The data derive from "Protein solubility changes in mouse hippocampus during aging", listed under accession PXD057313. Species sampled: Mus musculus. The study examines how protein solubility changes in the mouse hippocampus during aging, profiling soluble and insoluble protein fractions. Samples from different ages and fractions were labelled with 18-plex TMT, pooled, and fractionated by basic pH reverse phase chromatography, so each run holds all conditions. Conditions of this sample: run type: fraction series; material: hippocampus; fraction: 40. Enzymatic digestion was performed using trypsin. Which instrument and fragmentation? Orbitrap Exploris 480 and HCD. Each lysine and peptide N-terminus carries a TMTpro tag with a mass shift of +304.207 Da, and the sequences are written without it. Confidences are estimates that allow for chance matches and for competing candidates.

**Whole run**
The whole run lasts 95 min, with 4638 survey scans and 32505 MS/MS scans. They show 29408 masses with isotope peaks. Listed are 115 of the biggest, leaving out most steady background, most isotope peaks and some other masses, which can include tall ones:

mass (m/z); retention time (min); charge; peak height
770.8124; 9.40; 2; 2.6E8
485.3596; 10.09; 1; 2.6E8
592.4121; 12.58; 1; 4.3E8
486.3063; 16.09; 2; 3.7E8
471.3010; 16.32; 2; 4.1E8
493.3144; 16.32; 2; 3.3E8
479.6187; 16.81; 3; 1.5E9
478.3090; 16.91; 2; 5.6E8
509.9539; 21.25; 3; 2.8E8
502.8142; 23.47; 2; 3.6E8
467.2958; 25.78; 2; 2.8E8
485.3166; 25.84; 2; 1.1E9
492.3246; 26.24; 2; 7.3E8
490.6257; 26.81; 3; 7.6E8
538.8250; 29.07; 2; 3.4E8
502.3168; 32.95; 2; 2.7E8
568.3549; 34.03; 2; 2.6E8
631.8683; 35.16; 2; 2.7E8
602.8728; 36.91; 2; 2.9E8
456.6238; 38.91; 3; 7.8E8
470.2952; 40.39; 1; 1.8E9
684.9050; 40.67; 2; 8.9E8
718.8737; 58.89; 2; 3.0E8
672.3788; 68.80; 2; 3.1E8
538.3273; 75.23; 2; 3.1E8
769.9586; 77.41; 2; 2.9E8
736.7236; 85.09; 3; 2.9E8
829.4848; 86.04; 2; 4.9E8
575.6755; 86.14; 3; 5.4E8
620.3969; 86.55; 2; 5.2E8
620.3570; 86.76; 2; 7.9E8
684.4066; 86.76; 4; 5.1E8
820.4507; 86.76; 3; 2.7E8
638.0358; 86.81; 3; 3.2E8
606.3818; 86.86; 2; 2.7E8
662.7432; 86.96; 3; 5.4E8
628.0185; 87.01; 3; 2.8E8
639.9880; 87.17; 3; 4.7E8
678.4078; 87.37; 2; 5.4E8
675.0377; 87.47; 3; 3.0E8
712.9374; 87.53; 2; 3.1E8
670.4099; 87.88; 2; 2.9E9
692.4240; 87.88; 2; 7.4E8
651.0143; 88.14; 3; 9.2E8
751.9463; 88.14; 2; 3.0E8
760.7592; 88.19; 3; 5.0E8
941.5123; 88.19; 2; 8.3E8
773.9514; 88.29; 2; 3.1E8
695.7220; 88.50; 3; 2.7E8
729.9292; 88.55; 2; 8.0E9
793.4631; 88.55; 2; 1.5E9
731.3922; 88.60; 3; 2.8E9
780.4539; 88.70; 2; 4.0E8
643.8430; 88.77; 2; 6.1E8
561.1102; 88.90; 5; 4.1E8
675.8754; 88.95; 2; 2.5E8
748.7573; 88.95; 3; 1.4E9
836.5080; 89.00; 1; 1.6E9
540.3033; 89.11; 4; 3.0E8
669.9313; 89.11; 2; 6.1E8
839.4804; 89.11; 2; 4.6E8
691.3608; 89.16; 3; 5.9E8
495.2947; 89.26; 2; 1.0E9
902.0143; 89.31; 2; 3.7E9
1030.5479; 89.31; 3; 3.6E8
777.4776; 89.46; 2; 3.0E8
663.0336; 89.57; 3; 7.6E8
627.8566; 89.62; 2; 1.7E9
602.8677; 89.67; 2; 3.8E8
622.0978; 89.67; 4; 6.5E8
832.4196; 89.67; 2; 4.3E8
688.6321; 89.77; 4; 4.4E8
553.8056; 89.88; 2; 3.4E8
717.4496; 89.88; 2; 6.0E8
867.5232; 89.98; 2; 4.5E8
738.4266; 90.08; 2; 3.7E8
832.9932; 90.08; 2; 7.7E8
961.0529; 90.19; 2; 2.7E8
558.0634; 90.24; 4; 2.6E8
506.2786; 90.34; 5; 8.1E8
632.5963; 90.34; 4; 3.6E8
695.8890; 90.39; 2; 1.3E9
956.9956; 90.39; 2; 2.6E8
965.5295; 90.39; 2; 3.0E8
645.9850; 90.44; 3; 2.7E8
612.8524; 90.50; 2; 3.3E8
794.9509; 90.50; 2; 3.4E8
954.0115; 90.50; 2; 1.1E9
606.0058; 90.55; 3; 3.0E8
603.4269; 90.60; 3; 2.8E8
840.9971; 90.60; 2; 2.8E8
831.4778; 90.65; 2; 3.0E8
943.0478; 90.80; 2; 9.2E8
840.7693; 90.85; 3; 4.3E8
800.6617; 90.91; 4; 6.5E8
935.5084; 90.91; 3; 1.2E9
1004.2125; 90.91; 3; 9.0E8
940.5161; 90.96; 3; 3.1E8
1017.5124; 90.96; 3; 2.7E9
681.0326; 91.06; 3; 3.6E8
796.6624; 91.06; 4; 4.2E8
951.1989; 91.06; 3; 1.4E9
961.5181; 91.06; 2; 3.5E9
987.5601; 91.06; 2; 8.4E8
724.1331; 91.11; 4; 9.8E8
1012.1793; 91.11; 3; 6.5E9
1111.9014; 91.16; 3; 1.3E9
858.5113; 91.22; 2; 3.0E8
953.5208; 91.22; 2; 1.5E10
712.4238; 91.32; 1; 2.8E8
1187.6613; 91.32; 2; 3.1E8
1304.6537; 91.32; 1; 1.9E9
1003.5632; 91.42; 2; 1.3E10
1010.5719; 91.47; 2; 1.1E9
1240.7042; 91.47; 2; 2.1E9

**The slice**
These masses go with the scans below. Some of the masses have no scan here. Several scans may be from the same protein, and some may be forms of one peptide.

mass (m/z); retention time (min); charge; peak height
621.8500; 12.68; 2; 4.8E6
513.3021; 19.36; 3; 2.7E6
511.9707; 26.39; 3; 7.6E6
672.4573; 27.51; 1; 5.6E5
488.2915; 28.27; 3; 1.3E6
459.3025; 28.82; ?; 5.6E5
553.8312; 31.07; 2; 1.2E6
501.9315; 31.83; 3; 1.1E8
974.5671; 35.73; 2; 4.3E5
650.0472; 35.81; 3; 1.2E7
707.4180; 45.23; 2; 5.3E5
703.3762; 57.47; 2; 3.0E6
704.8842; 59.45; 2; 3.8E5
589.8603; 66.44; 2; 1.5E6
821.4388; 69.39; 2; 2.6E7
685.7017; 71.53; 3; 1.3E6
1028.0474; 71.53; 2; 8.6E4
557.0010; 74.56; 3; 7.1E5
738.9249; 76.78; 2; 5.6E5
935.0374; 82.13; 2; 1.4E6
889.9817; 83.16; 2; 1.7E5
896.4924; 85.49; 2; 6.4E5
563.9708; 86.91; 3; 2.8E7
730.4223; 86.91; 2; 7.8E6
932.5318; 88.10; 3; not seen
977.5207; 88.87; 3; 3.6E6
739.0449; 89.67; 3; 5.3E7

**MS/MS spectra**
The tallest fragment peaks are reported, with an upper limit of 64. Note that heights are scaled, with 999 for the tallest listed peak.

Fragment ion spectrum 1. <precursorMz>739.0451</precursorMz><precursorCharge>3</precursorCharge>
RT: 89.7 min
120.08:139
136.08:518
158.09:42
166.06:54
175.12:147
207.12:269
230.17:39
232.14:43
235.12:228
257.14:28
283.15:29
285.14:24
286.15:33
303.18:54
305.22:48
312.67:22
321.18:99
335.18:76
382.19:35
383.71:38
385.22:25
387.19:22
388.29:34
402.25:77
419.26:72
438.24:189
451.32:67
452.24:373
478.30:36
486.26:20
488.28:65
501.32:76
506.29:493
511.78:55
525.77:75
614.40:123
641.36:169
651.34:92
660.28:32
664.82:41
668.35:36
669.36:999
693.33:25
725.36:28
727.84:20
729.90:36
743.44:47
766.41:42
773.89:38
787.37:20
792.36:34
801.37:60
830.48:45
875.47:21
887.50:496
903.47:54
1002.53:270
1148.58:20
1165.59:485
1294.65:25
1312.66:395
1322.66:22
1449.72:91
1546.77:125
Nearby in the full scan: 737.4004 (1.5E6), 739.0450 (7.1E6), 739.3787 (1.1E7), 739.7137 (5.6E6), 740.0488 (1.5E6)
Candidates: {"NSYPHFYDGSEIVVAGR": "99%"}
Fragment matches: 120.08: Imm-F, 136.08: Imm-Y, 158.09: y1-NH3, 175.12: y1, 207.12: int PH-CO, 232.14: y2, 235.12: int PH, 257.14: int HF-CO, 285.14: int HF, 286.15: y3-NH3, 303.18: y3, 305.22: tag ion, 382.19: int PHF, 385.22: y4-NH3, 387.19: int GSEI, 402.25: y4, 419.26: b1, 452.24: b5 2+, 478.30: a2, 488.28: b2-H2O, 501.32: y5, 506.29: b2, 525.77: b6 2+, 614.40: y6, 641.36: a3, 651.34: b3-H2O, 660.28: int PHFYD, 664.82: b8 2+, 669.36: b3, 693.33: b9 2+, 725.36: y13 2+, 727.84: b10-H2O 2+, 743.44: y7, 766.41: b4, 773.89: y14 2+, 792.36: b11-H2O 2+, 801.37: b11 2+, 830.48: y8, 875.47: a5, 887.50: y9, 903.47: b5, 1002.53: y10, 1165.59: y11, 1294.65: y12-H2O, 1312.66: y12, 1449.72: y13, 1546.77: y14

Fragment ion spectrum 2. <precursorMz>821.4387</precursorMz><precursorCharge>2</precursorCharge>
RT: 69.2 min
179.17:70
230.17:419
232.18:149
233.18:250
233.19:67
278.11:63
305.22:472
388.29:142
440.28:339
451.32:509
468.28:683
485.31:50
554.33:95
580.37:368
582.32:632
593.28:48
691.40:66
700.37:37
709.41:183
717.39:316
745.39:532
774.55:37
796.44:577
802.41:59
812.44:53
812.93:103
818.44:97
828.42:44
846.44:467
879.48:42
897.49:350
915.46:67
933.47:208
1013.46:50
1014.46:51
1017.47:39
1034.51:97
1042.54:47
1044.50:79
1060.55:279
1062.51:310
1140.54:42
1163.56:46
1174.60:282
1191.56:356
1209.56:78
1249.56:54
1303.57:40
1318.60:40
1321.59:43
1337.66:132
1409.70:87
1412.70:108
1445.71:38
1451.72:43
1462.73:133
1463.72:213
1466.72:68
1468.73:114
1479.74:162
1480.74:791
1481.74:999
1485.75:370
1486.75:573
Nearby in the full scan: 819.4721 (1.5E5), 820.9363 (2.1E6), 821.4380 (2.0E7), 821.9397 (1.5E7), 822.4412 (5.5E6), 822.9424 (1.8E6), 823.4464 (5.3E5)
Candidates: {"YNYTSEEK": "99%"}
Fragment matches: 278.11: int NY, 305.22: tag ion, 440.28: a1, 451.32: y1, 468.28: b1, 554.33: a2, 580.37: y2, 582.32: b2, 691.40: y3-H2O, 709.41: y3, 717.39: a3, 745.39: b3, 796.44: y4, 812.44: parent-H2O 2+, 812.93: parent-NH3 2+, 818.44: a4, 828.42: b4-H2O, 846.44: b4, 879.48: y5-H2O, 897.49: y5, 915.46: b5-H2O, 933.47: b5, 1034.51: a6, 1042.54: y6-H2O, 1044.50: b6-H2O, 1060.55: y6, 1062.51: b6, 1163.56: a7, 1174.60: y7, 1191.56: b7

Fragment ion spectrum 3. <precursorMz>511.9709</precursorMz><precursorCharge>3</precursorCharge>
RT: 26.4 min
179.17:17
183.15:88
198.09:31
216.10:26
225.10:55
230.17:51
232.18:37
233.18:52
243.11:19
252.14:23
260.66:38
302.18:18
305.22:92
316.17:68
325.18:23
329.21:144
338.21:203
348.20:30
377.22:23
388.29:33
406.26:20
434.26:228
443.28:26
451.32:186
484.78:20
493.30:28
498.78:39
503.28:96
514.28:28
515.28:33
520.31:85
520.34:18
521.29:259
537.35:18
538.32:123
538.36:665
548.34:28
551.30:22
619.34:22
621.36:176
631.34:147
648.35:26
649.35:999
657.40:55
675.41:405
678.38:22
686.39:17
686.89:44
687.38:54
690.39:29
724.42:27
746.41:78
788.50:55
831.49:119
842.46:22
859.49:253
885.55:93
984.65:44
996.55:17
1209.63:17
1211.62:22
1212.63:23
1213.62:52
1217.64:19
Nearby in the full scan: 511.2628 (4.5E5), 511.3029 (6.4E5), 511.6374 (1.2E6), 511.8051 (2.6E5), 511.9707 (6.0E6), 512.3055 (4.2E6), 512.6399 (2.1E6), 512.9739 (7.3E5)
Candidates: {"ESQPLHSK": "99%"}
Fragment matches: 198.09: int SQ-H2O, 216.10: int SQ, 225.10: int HS, 305.22: tag ion, 329.21: y3-H2O 2+, 338.21: y3 2+, 348.20: int PLH, 406.26: a1, 434.26: b1, 443.28: y5 2+, 451.32: y1, 493.30: a2, 498.78: b6 2+, 503.28: b2-H2O, 520.34: y2-H2O, 521.29: b2, 538.36: y2, 621.36: a3, 631.34: b3-H2O, 649.35: b3, 657.40: y3-H2O, 675.41: y3, 746.41: b4, 788.50: y4, 831.49: a5, 842.46: b5-NH3, 859.49: b5, 885.55: y5, 996.55: b6

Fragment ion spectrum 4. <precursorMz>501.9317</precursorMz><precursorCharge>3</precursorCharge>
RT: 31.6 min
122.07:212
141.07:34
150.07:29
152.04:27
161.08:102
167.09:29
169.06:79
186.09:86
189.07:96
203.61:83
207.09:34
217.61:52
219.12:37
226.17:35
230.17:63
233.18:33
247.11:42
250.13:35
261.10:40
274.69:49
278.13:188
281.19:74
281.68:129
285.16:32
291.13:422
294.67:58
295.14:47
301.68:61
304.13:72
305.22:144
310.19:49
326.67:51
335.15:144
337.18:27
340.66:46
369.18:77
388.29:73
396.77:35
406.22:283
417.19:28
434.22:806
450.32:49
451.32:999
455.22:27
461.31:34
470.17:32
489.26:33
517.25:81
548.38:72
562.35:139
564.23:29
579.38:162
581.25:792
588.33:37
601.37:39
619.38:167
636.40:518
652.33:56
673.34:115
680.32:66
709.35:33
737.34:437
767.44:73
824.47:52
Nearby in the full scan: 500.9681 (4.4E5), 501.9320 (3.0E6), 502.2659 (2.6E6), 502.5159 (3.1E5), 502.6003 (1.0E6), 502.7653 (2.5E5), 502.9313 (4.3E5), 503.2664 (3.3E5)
Candidates: {"MEDEM[Oxidation]PK": "75%"}
Fragment matches: 226.17: y1 2+, 274.69: y2 2+, 305.22: tag ion, 451.32: y1, 548.38: y2, 652.33: a3

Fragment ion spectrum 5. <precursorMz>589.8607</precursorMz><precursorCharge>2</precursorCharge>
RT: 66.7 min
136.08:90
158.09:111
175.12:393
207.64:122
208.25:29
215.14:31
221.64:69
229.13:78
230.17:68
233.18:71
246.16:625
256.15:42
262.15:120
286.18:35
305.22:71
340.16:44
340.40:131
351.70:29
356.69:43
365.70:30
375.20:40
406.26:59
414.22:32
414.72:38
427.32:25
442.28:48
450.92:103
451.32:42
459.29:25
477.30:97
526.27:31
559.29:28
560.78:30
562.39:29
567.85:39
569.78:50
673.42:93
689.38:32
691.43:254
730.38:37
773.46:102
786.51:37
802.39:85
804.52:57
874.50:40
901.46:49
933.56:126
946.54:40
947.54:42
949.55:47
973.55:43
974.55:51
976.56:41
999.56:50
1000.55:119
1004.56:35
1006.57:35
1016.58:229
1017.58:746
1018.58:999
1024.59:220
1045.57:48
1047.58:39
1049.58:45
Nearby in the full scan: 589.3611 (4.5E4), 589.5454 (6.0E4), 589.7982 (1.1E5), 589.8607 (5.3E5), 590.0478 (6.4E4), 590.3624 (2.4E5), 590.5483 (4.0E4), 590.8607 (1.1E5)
Candidates: {"TALTIEAR": "99%"}
Fragment matches: 158.09: y1-NH3, 175.12: y1, 229.13: y2-NH3, 246.16: y2, 286.18: int ALT, 305.22: tag ion, 375.20: y3, 406.26: b1, 459.29: b2-H2O, 477.30: b2, 562.39: a3, 673.42: b4-H2O, 691.43: b4, 773.46: y7, 786.51: b5-H2O, 804.52: b5, 933.56: b6

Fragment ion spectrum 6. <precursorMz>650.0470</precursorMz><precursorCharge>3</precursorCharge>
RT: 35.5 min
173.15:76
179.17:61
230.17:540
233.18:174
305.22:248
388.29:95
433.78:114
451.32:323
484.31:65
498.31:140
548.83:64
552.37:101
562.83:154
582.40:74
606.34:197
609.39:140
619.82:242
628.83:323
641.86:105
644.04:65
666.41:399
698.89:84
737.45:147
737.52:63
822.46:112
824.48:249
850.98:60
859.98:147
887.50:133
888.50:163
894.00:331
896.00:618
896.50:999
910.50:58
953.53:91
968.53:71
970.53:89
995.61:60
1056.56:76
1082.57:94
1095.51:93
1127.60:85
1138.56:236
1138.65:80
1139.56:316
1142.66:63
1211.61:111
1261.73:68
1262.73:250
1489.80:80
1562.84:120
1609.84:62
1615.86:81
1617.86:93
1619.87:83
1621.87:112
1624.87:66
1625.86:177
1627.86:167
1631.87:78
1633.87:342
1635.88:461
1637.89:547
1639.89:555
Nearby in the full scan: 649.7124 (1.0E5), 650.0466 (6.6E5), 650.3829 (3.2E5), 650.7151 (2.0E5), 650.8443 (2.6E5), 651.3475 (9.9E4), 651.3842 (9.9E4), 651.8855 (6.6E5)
Candidates: {"KEEESAGGTK": "99%"}
Fragment matches: 305.22: tag ion, 433.78: b2 2+, 451.32: y1, 498.31: b3 2+, 552.37: y2, 562.83: b4 2+, 606.34: b5 2+, 609.39: y3, 641.86: b6 2+, 644.04: parent-H2O 3+, 666.41: y4, 698.89: b8 2+, 737.45: y5, 737.52: b1, 824.48: y6, 953.53: y7, 995.61: b3, 1082.57: y8, 1211.61: y9

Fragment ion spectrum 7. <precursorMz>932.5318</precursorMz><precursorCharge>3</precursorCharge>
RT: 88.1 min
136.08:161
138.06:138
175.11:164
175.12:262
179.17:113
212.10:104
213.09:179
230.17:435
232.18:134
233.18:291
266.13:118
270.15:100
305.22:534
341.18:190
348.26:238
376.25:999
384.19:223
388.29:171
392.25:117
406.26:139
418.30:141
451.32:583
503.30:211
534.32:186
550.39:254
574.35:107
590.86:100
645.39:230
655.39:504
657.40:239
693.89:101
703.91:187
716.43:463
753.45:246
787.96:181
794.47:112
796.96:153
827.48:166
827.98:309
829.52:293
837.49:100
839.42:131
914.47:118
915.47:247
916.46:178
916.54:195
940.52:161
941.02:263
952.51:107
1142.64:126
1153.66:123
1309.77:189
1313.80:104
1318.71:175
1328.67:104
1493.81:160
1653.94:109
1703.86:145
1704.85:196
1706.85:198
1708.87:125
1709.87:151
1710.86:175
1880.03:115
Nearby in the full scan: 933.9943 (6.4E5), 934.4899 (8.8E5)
Candidates: {"APTAALSPEPQDSKEDVK": "99%"}
Fragment matches: 270.15: int PTA, 305.22: tag ion, 341.18: int PTAA, 348.26: a1, 376.25: b1, 451.32: y1, 550.39: y2, 574.35: b3, 645.39: b4, 657.40: y6 2+, 716.43: b5, 794.47: y4, 827.48: y9 2+, 827.98: y9 2+ isotope, 829.52: b6, 916.54: b7, 940.52: y11 2+, 941.02: y11 2+ isotope, 1142.64: b9, 1313.80: y6, 1653.94: y9, 1880.03: y11

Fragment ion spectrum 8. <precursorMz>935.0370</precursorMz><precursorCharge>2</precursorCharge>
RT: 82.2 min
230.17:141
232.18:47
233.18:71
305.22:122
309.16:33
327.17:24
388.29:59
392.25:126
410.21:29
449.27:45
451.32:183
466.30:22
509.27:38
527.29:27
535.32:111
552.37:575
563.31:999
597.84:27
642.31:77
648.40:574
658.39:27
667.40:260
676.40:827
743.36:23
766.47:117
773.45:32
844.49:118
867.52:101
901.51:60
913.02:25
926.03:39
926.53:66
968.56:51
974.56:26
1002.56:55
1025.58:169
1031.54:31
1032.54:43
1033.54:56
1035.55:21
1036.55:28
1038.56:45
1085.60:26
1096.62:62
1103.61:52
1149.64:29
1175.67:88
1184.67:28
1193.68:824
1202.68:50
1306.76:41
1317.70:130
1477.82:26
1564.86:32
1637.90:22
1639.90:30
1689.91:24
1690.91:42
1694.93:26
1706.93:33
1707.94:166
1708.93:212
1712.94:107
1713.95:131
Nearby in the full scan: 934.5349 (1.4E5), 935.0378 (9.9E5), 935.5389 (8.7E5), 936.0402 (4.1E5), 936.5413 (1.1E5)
Candidates: {"SGNIPAGTTVDTK": "99%"}
Fragment matches: 305.22: tag ion, 327.17: int PAGT, 392.25: b1, 449.27: b2, 451.32: y1, 527.29: int PAGTTV, 535.32: a3, 552.37: y2, 563.31: b3, 648.40: a4, 658.39: b4-H2O, 667.40: y3, 676.40: b4, 766.47: y4, 773.45: b5, 844.49: b6, 867.52: y5, 901.51: b7, 926.03: parent-H2O 2+, 926.53: parent-NH3 2+, 968.56: y6, 974.56: a8, 1002.56: b8, 1025.58: y7, 1085.60: b9-H2O, 1096.62: y8, 1103.61: b9, 1175.67: y9-H2O, 1184.67: b10-H2O, 1193.68: y9, 1202.68: b10, 1306.76: y10, 1317.70: b11, 1477.82: y12

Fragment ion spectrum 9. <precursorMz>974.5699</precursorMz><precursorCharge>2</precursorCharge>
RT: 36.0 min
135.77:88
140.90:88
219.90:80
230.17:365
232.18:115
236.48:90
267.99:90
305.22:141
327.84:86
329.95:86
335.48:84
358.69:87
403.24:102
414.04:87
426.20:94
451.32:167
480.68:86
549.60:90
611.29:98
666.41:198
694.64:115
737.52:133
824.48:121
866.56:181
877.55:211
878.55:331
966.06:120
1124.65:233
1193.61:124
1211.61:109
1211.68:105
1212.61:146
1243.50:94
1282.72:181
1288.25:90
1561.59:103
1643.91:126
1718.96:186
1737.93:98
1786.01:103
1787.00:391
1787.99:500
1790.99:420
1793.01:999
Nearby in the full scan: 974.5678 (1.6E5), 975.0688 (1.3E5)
Same neutral mass as scan 6, at another charge. Recurring here: that scan's b1, y1, y4, y6 and y9.
Candidates: {"KEEESAGGTK": "99%"}
Fragment matches: 305.22: tag ion, 451.32: y1, 666.41: y4, 737.52: b1, 824.48: y6, 866.56: b2, 1124.65: b4, 1193.61: y9-H2O, 1211.61: y9, 1211.68: b5, 1212.61: y9 isotope, 1282.72: b6

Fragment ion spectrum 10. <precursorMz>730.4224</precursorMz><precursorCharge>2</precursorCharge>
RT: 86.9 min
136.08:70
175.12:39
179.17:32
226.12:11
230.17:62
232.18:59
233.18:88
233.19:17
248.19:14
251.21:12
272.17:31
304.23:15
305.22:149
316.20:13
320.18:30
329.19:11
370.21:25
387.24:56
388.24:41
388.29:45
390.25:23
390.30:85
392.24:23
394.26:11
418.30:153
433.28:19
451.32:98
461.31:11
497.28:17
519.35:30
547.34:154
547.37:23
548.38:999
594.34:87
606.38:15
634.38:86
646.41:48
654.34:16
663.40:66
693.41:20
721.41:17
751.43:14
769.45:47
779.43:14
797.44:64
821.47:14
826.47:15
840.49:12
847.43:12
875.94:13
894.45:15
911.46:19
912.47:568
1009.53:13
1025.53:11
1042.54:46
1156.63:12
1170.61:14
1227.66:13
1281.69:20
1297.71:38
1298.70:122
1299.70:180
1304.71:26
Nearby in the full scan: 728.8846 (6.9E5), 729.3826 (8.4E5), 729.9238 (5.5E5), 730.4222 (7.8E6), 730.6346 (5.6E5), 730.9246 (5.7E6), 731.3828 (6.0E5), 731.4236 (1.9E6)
Candidates: {"IESYDPK": "98%"}
Fragment matches: 136.08: Imm-Y, 305.22: tag ion, 390.30: a1, 418.30: b1, 451.32: y1, 519.35: a2, 547.34: b2, 548.38: y2, 606.38: a3, 634.38: b3, 663.40: y3, 721.41: parent-H2O 2+, 769.45: a4, 779.43: b4-H2O, 797.44: b4, 826.47: y4, 894.45: b5-H2O, 912.47: b5, 1009.53: b6, 1042.54: y6

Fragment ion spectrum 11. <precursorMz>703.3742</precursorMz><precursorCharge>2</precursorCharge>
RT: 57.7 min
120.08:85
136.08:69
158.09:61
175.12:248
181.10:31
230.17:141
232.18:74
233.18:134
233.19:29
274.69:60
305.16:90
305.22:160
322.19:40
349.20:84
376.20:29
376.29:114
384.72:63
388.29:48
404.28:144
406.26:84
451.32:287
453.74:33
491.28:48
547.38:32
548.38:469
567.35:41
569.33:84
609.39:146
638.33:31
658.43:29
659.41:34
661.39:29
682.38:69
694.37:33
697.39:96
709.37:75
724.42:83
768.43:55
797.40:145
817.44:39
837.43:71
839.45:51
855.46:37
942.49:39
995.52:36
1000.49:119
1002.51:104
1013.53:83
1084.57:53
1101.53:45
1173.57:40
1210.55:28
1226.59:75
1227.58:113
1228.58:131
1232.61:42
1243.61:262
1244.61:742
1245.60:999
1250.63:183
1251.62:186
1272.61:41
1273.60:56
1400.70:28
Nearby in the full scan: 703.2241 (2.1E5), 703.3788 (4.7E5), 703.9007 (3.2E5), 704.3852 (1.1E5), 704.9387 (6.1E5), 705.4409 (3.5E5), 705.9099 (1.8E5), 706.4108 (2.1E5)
Candidates: {"TYQASSAAFR": "99%"}
Fragment matches: 120.08: Imm-F, 136.08: Imm-Y, 158.09: y1-NH3, 175.12: y1, 305.16: y2-NH3, 305.22: tag ion, 322.19: y2, 376.20: y3-NH3, 406.26: b1, 569.33: b2, 638.33: y6, 694.37: parent-H2O 2+, 697.39: b3, 709.37: y7, 768.43: b4, 837.43: y8, 855.46: b5, 942.49: b6, 995.52: b7-H2O, 1000.49: y9, 1013.53: b7, 1084.57: b8
Apparently also in the isolation window: VYDDGTK, charge 2, m/z 703.40; its peaks: 451.32: y1, 567.35: b2, 609.39: y3, 682.38: b3, 724.42: y4, 797.40: b4, 839.45: y5, 1002.51: y6

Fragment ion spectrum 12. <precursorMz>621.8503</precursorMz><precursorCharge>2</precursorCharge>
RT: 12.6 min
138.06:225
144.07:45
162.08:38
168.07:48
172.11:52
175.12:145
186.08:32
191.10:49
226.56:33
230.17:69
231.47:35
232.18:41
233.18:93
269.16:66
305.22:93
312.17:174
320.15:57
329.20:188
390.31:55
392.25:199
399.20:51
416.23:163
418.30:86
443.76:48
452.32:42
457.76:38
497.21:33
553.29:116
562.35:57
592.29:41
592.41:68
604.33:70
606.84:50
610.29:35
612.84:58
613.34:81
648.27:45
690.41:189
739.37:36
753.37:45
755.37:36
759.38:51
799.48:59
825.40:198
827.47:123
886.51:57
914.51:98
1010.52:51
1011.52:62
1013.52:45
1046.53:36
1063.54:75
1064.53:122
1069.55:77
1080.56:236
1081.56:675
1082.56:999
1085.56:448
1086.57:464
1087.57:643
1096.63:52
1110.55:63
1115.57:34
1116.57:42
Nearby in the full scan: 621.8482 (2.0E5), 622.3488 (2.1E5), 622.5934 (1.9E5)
Candidates: {"LGSQHSPGR": "99%"}
Fragment matches: 175.12: y1, 305.22: tag ion, 312.17: y3-NH3, 329.20: y3, 390.31: a1, 399.20: y4-NH3, 416.23: y4, 418.30: b1, 457.76: b6 2+, 553.29: y5, 562.35: b3, 612.84: parent-H2O 2+, 613.34: parent-H2O 2+ isotope, 690.41: b4, 799.48: a5, 825.40: y8, 827.47: b5, 886.51: a6, 914.51: b6

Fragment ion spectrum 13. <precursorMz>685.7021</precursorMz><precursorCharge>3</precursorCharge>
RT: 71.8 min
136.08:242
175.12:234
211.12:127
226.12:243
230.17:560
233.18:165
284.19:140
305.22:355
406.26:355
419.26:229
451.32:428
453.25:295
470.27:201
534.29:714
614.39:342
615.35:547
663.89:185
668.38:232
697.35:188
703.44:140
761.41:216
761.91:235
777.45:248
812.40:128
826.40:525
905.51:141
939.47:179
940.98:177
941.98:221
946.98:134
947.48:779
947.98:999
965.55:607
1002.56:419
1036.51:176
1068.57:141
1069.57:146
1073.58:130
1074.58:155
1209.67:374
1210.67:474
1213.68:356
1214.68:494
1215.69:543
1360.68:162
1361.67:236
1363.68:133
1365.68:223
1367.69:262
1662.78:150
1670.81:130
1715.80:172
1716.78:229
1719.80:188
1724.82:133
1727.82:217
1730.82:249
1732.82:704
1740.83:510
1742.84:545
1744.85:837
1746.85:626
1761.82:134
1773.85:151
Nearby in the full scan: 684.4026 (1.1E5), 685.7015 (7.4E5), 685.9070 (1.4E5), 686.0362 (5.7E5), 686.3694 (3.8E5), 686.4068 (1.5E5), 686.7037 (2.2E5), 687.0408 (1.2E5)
Candidates: {"NDYEARPQYYK": "99%"}
Fragment matches: 136.08: Imm-Y, 305.22: tag ion, 419.26: b1, 451.32: y1, 534.29: b2, 614.39: y2, 615.35: y7 2+, 697.35: b3, 761.41: y9 2+, 761.91: y9 2+ isotope, 777.45: y3, 826.40: b4, 905.51: y4, 1002.56: y5, 1036.51: b6-NH3

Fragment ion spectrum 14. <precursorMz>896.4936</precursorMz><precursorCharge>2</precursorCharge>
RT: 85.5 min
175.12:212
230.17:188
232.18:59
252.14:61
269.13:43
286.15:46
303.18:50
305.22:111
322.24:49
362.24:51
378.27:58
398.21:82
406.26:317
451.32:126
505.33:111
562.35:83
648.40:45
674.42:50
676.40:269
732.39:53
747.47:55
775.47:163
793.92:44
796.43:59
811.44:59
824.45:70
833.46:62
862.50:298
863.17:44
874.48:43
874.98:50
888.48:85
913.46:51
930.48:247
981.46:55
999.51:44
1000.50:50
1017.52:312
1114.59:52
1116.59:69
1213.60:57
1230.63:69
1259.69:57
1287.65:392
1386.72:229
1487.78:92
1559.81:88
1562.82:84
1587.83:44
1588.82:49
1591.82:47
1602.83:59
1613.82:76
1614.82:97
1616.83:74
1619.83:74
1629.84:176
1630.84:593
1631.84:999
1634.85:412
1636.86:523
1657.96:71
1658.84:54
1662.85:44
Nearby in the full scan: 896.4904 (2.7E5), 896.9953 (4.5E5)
Candidates: {"TVGNVSPTAQMVQR": "99%"}
Fragment matches: 175.12: y1, 286.15: y2-NH3, 303.18: y2, 305.22: tag ion, 378.27: a1, 398.21: int NVSP, 406.26: b1, 505.33: b2, 562.35: b3, 648.40: a4, 676.40: b4, 732.39: y6, 747.47: a5, 775.47: b5, 862.50: b6, 913.46: y8-NH3, 930.48: y8, 999.51: y9-H2O, 1000.50: y9-NH3, 1017.52: y9, 1116.59: y10, 1213.60: y11-NH3, 1230.63: y11, 1259.69: b10, 1287.65: y12, 1386.72: y13

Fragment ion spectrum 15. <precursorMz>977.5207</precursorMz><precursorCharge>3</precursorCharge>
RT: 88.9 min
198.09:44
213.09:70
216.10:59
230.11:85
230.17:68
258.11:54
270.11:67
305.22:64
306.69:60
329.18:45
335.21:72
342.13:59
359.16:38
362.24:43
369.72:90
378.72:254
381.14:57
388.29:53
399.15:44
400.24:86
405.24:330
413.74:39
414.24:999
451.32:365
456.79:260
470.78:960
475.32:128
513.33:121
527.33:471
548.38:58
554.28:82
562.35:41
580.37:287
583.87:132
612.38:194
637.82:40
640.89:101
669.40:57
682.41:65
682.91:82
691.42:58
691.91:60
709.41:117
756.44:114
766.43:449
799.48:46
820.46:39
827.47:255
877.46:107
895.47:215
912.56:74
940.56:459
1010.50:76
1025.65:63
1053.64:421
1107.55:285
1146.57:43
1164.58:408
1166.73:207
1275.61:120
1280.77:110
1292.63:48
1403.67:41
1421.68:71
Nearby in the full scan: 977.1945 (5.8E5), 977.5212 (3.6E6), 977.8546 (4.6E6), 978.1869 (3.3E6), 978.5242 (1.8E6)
Candidates: {"GLHGSALIINTQEQGPDEGEEK": "99%"}
Fragment matches: 198.09: int NT-H2O, 213.09: int PD, 216.10: int NT, 230.11: int TQ, 258.11: int QE, 270.11: int GPD, 305.22: tag ion, 306.69: b3 2+, 329.18: int INT, 335.21: b4 2+, 342.13: int PDE, 359.16: int TQE, 362.24: b1, 369.72: b5-H2O 2+, 378.72: b5 2+, 399.15: int GPDE, 405.24: b6-H2O 2+, 414.24: b6 2+, 451.32: y1, 470.78: b7 2+, 475.32: b2, 527.33: b8 2+, 554.28: y7 2+, 562.35: y2-H2O, 580.37: y2, 583.87: b9 2+, 612.38: b3, 637.82: y9-H2O 2+, 640.89: b10 2+, 669.40: b4, 682.41: b11-H2O 2+, 682.91: b11-H2O 2+ isotope, 691.42: b11 2+, 691.91: b11 2+ isotope, 709.41: y3, 756.44: b5, 766.43: y4, 799.48: a6, 827.47: b6, 877.46: y5-H2O, 895.47: y5, 912.56: a7, 940.56: b7, 1010.50: y6, 1025.65: a8, 1053.64: b8, 1107.55: y7, 1146.57: y8-H2O, 1164.58: y8, 1166.73: b9, 1275.61: y9-NH3, 1280.77: b10, 1292.63: y9, 1403.67: y10-H2O, 1421.68: y10

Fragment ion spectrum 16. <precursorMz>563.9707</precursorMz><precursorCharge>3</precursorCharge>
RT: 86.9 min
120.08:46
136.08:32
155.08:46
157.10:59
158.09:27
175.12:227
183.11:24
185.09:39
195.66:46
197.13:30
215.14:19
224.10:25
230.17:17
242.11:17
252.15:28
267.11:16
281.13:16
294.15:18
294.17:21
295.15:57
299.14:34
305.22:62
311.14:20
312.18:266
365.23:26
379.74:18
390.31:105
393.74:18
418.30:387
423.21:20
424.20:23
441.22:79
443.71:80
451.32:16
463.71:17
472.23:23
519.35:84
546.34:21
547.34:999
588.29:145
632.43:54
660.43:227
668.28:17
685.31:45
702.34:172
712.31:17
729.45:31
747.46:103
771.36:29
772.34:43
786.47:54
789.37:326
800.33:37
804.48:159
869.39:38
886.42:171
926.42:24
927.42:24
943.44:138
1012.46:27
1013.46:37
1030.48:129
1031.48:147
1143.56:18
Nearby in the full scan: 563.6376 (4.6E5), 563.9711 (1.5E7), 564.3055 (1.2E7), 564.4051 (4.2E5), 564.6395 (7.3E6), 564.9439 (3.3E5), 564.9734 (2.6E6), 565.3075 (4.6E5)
Candidates: {"IEISGPSNFEHR": "99%"}
Fragment matches: 120.08: Imm-F, 155.08: int GP, 157.10: int PS-CO, 158.09: y1-NH3, 175.12: y1, 185.09: int PS, 224.10: int SGP-H2O, 242.11: int SGP, 267.11: int EH, 281.13: int PSN-H2O, 294.17: y2-H2O, 295.15: y2-NH3, 299.14: int PSN, 305.22: tag ion, 312.18: y2, 390.31: a1, 418.30: b1, 423.21: y3-H2O, 424.20: y3-NH3, 441.22: y3, 443.71: y7 2+, 463.71: y8-NH3 2+, 472.23: y8 2+, 519.35: a2, 547.34: b2, 588.29: y4, 632.43: a3, 660.43: b3, 685.31: y5-NH3, 702.34: y5, 712.31: int PSNFEH, 729.45: b4-H2O, 747.46: b4, 771.36: y6-H2O, 772.34: y6-NH3, 786.47: b5-H2O, 789.37: y6, 804.48: b5, 869.39: y7-NH3, 886.42: y7, 926.42: y8-NH3, 927.42: y8-NH3 isotope, 943.44: y8, 1012.46: y9-H2O, 1013.46: y9-NH3, 1030.48: y9, 1031.48: y9 isotope, 1143.56: y10

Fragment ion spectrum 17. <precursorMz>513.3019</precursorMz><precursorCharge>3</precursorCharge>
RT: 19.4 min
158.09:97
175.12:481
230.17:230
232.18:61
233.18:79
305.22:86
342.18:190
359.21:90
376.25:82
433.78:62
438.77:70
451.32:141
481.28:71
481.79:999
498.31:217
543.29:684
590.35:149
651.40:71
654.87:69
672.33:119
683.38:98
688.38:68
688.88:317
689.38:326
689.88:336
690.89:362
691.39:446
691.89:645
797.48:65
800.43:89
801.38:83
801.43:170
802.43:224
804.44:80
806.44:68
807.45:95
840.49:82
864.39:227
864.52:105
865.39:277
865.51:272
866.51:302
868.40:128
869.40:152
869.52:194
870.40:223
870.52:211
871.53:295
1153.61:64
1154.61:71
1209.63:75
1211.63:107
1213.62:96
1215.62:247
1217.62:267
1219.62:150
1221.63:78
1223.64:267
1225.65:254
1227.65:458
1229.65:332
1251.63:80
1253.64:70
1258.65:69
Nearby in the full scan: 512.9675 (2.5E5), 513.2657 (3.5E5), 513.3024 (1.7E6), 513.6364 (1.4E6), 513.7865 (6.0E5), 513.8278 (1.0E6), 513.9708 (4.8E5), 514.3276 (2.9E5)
Candidates: {"KEEPSPSR": "98%"}
Fragment matches: 158.09: y1-NH3, 175.12: y1, 305.22: tag ion, 342.18: y3-NH3, 359.21: y3, 433.78: b2 2+, 498.31: b3 2+, 543.29: y5, 590.35: b5 2+, 672.33: y6, 801.38: y7

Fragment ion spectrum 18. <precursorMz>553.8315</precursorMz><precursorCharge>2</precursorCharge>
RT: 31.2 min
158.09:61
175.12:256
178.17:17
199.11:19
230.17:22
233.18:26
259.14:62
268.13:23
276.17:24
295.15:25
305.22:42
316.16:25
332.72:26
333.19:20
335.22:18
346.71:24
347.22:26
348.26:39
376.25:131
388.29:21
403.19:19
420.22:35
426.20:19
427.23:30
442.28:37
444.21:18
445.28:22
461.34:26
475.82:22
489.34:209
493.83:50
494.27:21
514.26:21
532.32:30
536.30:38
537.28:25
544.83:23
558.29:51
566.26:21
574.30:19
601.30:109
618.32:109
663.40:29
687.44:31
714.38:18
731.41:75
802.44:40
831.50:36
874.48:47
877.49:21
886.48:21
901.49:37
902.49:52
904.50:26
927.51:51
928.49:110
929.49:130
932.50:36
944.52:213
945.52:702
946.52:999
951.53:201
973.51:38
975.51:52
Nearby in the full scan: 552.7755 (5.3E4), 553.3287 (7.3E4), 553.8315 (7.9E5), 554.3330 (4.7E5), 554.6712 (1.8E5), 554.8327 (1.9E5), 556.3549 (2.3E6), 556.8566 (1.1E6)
Candidates: {"ALPTSGTR": "99%"}
Fragment matches: 158.09: y1-NH3, 175.12: y1, 259.14: y2-NH3, 276.17: y2, 305.22: tag ion, 316.16: y3-NH3, 333.19: y3, 348.26: a1, 376.25: b1, 403.19: y4-NH3, 420.22: y4, 444.21: int PTSGT, 461.34: a2, 489.34: b2, 544.83: parent-H2O 2+, 601.30: y6-NH3, 618.32: y6, 687.44: b4, 714.38: y7-NH3, 731.41: y7, 831.50: b6

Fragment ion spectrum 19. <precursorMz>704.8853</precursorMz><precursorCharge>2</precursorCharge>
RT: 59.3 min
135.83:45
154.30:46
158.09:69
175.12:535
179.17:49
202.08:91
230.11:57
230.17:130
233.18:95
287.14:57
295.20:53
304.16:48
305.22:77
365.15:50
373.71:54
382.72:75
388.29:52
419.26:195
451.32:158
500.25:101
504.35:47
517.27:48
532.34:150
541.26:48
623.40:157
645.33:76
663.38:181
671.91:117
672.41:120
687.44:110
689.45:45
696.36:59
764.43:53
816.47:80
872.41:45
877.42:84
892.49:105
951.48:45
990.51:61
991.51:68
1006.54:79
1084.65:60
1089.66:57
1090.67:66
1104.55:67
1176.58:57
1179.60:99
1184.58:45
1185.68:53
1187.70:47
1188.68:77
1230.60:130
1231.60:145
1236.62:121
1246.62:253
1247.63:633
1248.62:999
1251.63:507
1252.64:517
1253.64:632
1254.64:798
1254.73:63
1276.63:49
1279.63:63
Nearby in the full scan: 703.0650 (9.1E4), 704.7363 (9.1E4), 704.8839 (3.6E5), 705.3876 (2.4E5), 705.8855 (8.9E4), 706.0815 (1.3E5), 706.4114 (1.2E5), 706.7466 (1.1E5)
Candidates: {"NIMTQNVER": "99%"}
Fragment matches: 158.09: y1-NH3, 175.12: y1, 287.14: y2-NH3, 304.16: y2, 305.22: tag ion, 419.26: b1, 500.25: y4-NH3, 504.35: a2, 517.27: y4, 532.34: b2, 645.33: y5, 663.38: b3, 696.36: parent-NH3 2+, 764.43: b4, 877.42: y7, 892.49: b5, 990.51: y8, 991.51: y8 isotope, 1006.54: b6

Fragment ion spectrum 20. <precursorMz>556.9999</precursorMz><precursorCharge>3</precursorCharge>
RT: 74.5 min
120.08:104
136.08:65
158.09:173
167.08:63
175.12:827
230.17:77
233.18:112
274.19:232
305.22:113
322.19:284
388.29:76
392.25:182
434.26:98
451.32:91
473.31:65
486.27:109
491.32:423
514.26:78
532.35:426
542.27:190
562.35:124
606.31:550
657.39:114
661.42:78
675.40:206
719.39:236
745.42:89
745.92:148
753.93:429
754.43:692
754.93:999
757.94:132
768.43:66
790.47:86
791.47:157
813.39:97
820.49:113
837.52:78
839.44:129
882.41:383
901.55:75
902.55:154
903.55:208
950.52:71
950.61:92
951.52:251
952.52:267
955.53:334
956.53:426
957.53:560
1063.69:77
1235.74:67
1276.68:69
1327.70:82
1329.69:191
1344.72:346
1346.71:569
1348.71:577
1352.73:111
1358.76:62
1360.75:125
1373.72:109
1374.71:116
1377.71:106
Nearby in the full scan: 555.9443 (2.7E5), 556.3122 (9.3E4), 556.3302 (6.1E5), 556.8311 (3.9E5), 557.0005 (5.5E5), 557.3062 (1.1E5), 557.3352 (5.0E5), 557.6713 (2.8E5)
Candidates: {"EGDLLTKER": "99%"}
Fragment matches: 158.09: y1-NH3, 175.12: y1, 305.22: tag ion, 434.26: b1, 532.35: y6 2+, 606.31: b3, 719.39: b4, 820.49: y4-NH3, 837.52: y4, 950.61: y5, 1063.69: y6, 1235.74: y8

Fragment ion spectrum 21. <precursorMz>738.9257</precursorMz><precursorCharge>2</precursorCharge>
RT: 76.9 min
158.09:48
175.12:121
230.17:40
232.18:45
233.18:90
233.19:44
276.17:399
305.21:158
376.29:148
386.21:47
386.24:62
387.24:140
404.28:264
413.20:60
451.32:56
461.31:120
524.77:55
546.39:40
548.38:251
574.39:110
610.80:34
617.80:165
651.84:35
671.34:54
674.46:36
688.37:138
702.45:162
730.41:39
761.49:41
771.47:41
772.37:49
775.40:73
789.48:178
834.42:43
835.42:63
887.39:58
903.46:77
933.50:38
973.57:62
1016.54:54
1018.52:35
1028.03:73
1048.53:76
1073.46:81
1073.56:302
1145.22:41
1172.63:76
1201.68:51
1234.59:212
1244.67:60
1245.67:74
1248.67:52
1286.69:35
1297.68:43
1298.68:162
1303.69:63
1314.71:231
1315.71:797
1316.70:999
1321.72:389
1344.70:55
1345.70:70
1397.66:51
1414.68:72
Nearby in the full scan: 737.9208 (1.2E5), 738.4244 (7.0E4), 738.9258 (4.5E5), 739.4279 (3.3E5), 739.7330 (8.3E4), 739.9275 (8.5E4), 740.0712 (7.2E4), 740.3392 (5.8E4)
Candidates: {"VGLQSPSVETR": "99%"}
Fragment matches: 158.09: y1-NH3, 175.12: y1, 276.17: y2, 305.21: tag ion, 376.29: a1, 386.21: int GLQS, 404.28: b1, 413.20: int PSVE, 461.31: b2, 546.39: a3, 574.39: b3, 671.34: y6-NH3, 674.46: a4, 688.37: y6, 702.45: b4, 730.41: parent-NH3 2+, 761.49: a5, 771.47: b5-H2O, 775.40: y7, 789.48: b5, 903.46: y8, 973.57: b7, 1016.54: y9, 1073.56: y10, 1201.68: b9

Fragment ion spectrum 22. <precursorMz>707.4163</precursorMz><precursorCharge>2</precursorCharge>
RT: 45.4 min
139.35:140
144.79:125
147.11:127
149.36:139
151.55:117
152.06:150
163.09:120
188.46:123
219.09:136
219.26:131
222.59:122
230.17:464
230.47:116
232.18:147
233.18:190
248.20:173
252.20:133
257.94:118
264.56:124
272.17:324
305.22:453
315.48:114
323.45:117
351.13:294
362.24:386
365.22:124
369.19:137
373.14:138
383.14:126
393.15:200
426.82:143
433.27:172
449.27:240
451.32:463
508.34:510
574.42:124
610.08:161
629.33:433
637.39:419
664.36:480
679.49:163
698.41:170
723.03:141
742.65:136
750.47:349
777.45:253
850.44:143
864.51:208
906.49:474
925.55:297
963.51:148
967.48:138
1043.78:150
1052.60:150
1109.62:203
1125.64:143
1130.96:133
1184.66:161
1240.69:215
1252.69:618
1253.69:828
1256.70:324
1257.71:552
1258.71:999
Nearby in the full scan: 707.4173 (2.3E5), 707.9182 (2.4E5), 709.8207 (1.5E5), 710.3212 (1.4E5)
Candidates: {"GSTNLEGK": "99%"}
Fragment matches: 305.22: tag ion, 362.24: b1, 449.27: b2, 451.32: y1, 508.34: y2, 637.39: y3, 664.36: b4, 698.41: parent-H2O 2+, 750.47: y4, 777.45: b5, 864.51: y5, 906.49: b6, 963.51: b7, 1052.60: y7

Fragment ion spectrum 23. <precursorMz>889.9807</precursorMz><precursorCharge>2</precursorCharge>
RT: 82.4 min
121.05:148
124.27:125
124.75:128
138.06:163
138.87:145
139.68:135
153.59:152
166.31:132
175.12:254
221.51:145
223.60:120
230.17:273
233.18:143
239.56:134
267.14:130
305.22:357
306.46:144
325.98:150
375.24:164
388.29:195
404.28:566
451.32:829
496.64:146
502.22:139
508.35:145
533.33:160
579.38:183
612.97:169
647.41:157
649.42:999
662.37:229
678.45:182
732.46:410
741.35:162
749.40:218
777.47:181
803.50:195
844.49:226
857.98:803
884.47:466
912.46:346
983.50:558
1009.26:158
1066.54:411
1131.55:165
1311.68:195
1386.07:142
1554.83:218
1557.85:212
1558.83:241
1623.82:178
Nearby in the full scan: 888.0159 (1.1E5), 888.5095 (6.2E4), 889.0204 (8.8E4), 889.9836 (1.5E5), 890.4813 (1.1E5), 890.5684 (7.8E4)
Candidates: {"VEESYAM[Oxidation]PTK": "99%"}
Fragment matches: 305.22: tag ion, 404.28: b1, 451.32: y1, 533.33: b2, 649.42: y3, 662.37: b3, 732.46: y4-CH4SO, 749.40: b4, 803.50: y5-CH4SO, 857.98: parent-CH4SO 2+, 884.47: a5, 912.46: b5, 983.50: b6, 1066.54: b7-CH4SO, 1311.68: y9-CH4SO

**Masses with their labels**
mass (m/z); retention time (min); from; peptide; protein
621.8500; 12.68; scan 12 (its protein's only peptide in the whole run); LGSQHSPGR; Abi1 (rests on one peptide)
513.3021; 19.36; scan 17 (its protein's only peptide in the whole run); KEEPSPSR; Cap2 (rests on one peptide)
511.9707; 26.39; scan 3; ESQPLHSK; Sipa1l3
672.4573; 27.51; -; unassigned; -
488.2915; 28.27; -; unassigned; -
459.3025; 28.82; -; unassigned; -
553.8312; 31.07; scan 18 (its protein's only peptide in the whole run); ALPTSGTR; Farp2 (rests on one peptide)
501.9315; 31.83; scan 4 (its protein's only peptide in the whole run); MEDEM[Oxidation]PK (uncertain); Tia1, if the peptide is right (rests on one peptide)
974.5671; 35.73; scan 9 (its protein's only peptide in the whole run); KEEESAGGTK; Ube2m (rests on one peptide)
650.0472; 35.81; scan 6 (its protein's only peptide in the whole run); KEEESAGGTK; Ube2m (rests on one peptide)
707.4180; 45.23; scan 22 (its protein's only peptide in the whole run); GSTNLEGK; Dnajc6 (rests on one peptide)
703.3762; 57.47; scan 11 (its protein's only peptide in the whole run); TYQASSAAFR; Fam168a (rests on one peptide)
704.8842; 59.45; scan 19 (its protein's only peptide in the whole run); NIMTQNVER; Vamp8 (rests on one peptide)
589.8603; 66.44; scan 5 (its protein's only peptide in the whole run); TALTIEAR; Jakmip2 (rests on one peptide)
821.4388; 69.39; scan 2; YNYTSEEK; Cyfip2
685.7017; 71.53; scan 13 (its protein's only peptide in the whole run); NDYEARPQYYK; Diaph1 (rests on one peptide)
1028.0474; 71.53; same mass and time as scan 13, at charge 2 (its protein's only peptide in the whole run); NDYEARPQYYK; Diaph1 (rests on one peptide)
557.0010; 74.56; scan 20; EGDLLTKER; Cyfip2 (or a close relative)
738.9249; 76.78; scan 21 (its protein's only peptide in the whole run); VGLQSPSVETR; Cul9 (rests on one peptide)
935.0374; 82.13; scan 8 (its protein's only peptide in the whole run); SGNIPAGTTVDTK; Ago2 (rests on one peptide)
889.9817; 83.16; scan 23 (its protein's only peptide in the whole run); VEESYAM[Oxidation]PTK; Mrpl48 (rests on one peptide)
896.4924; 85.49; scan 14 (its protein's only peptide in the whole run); TVGNVSPTAQMVQR; Rbm7 (rests on one peptide)
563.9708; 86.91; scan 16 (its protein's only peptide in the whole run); IEISGPSNFEHR; Pak5 (rests on one peptide)
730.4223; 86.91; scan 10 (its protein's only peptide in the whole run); IESYDPK; Sipa1l2 (rests on one peptide)
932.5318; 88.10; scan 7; APTAALSPEPQDSKEDVK; Safb (or a close relative)
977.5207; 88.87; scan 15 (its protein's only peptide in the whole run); GLHGSALIINTQEQGPDEGEEK; Apbb1 (rests on one peptide)
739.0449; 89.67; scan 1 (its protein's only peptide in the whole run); NSYPHFYDGSEIVVAGR; Itih3 (rests on one peptide)

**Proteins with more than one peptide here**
- Scans 2 and 20: 2 peptides of Cytoplasmic FMR1-interacting protein 2 (Cyfip2, Q5SQX6). These scans cover residues 440-447 and 1076-1084 of its 1253 residues. 1 of the peptides could also come from a close relative.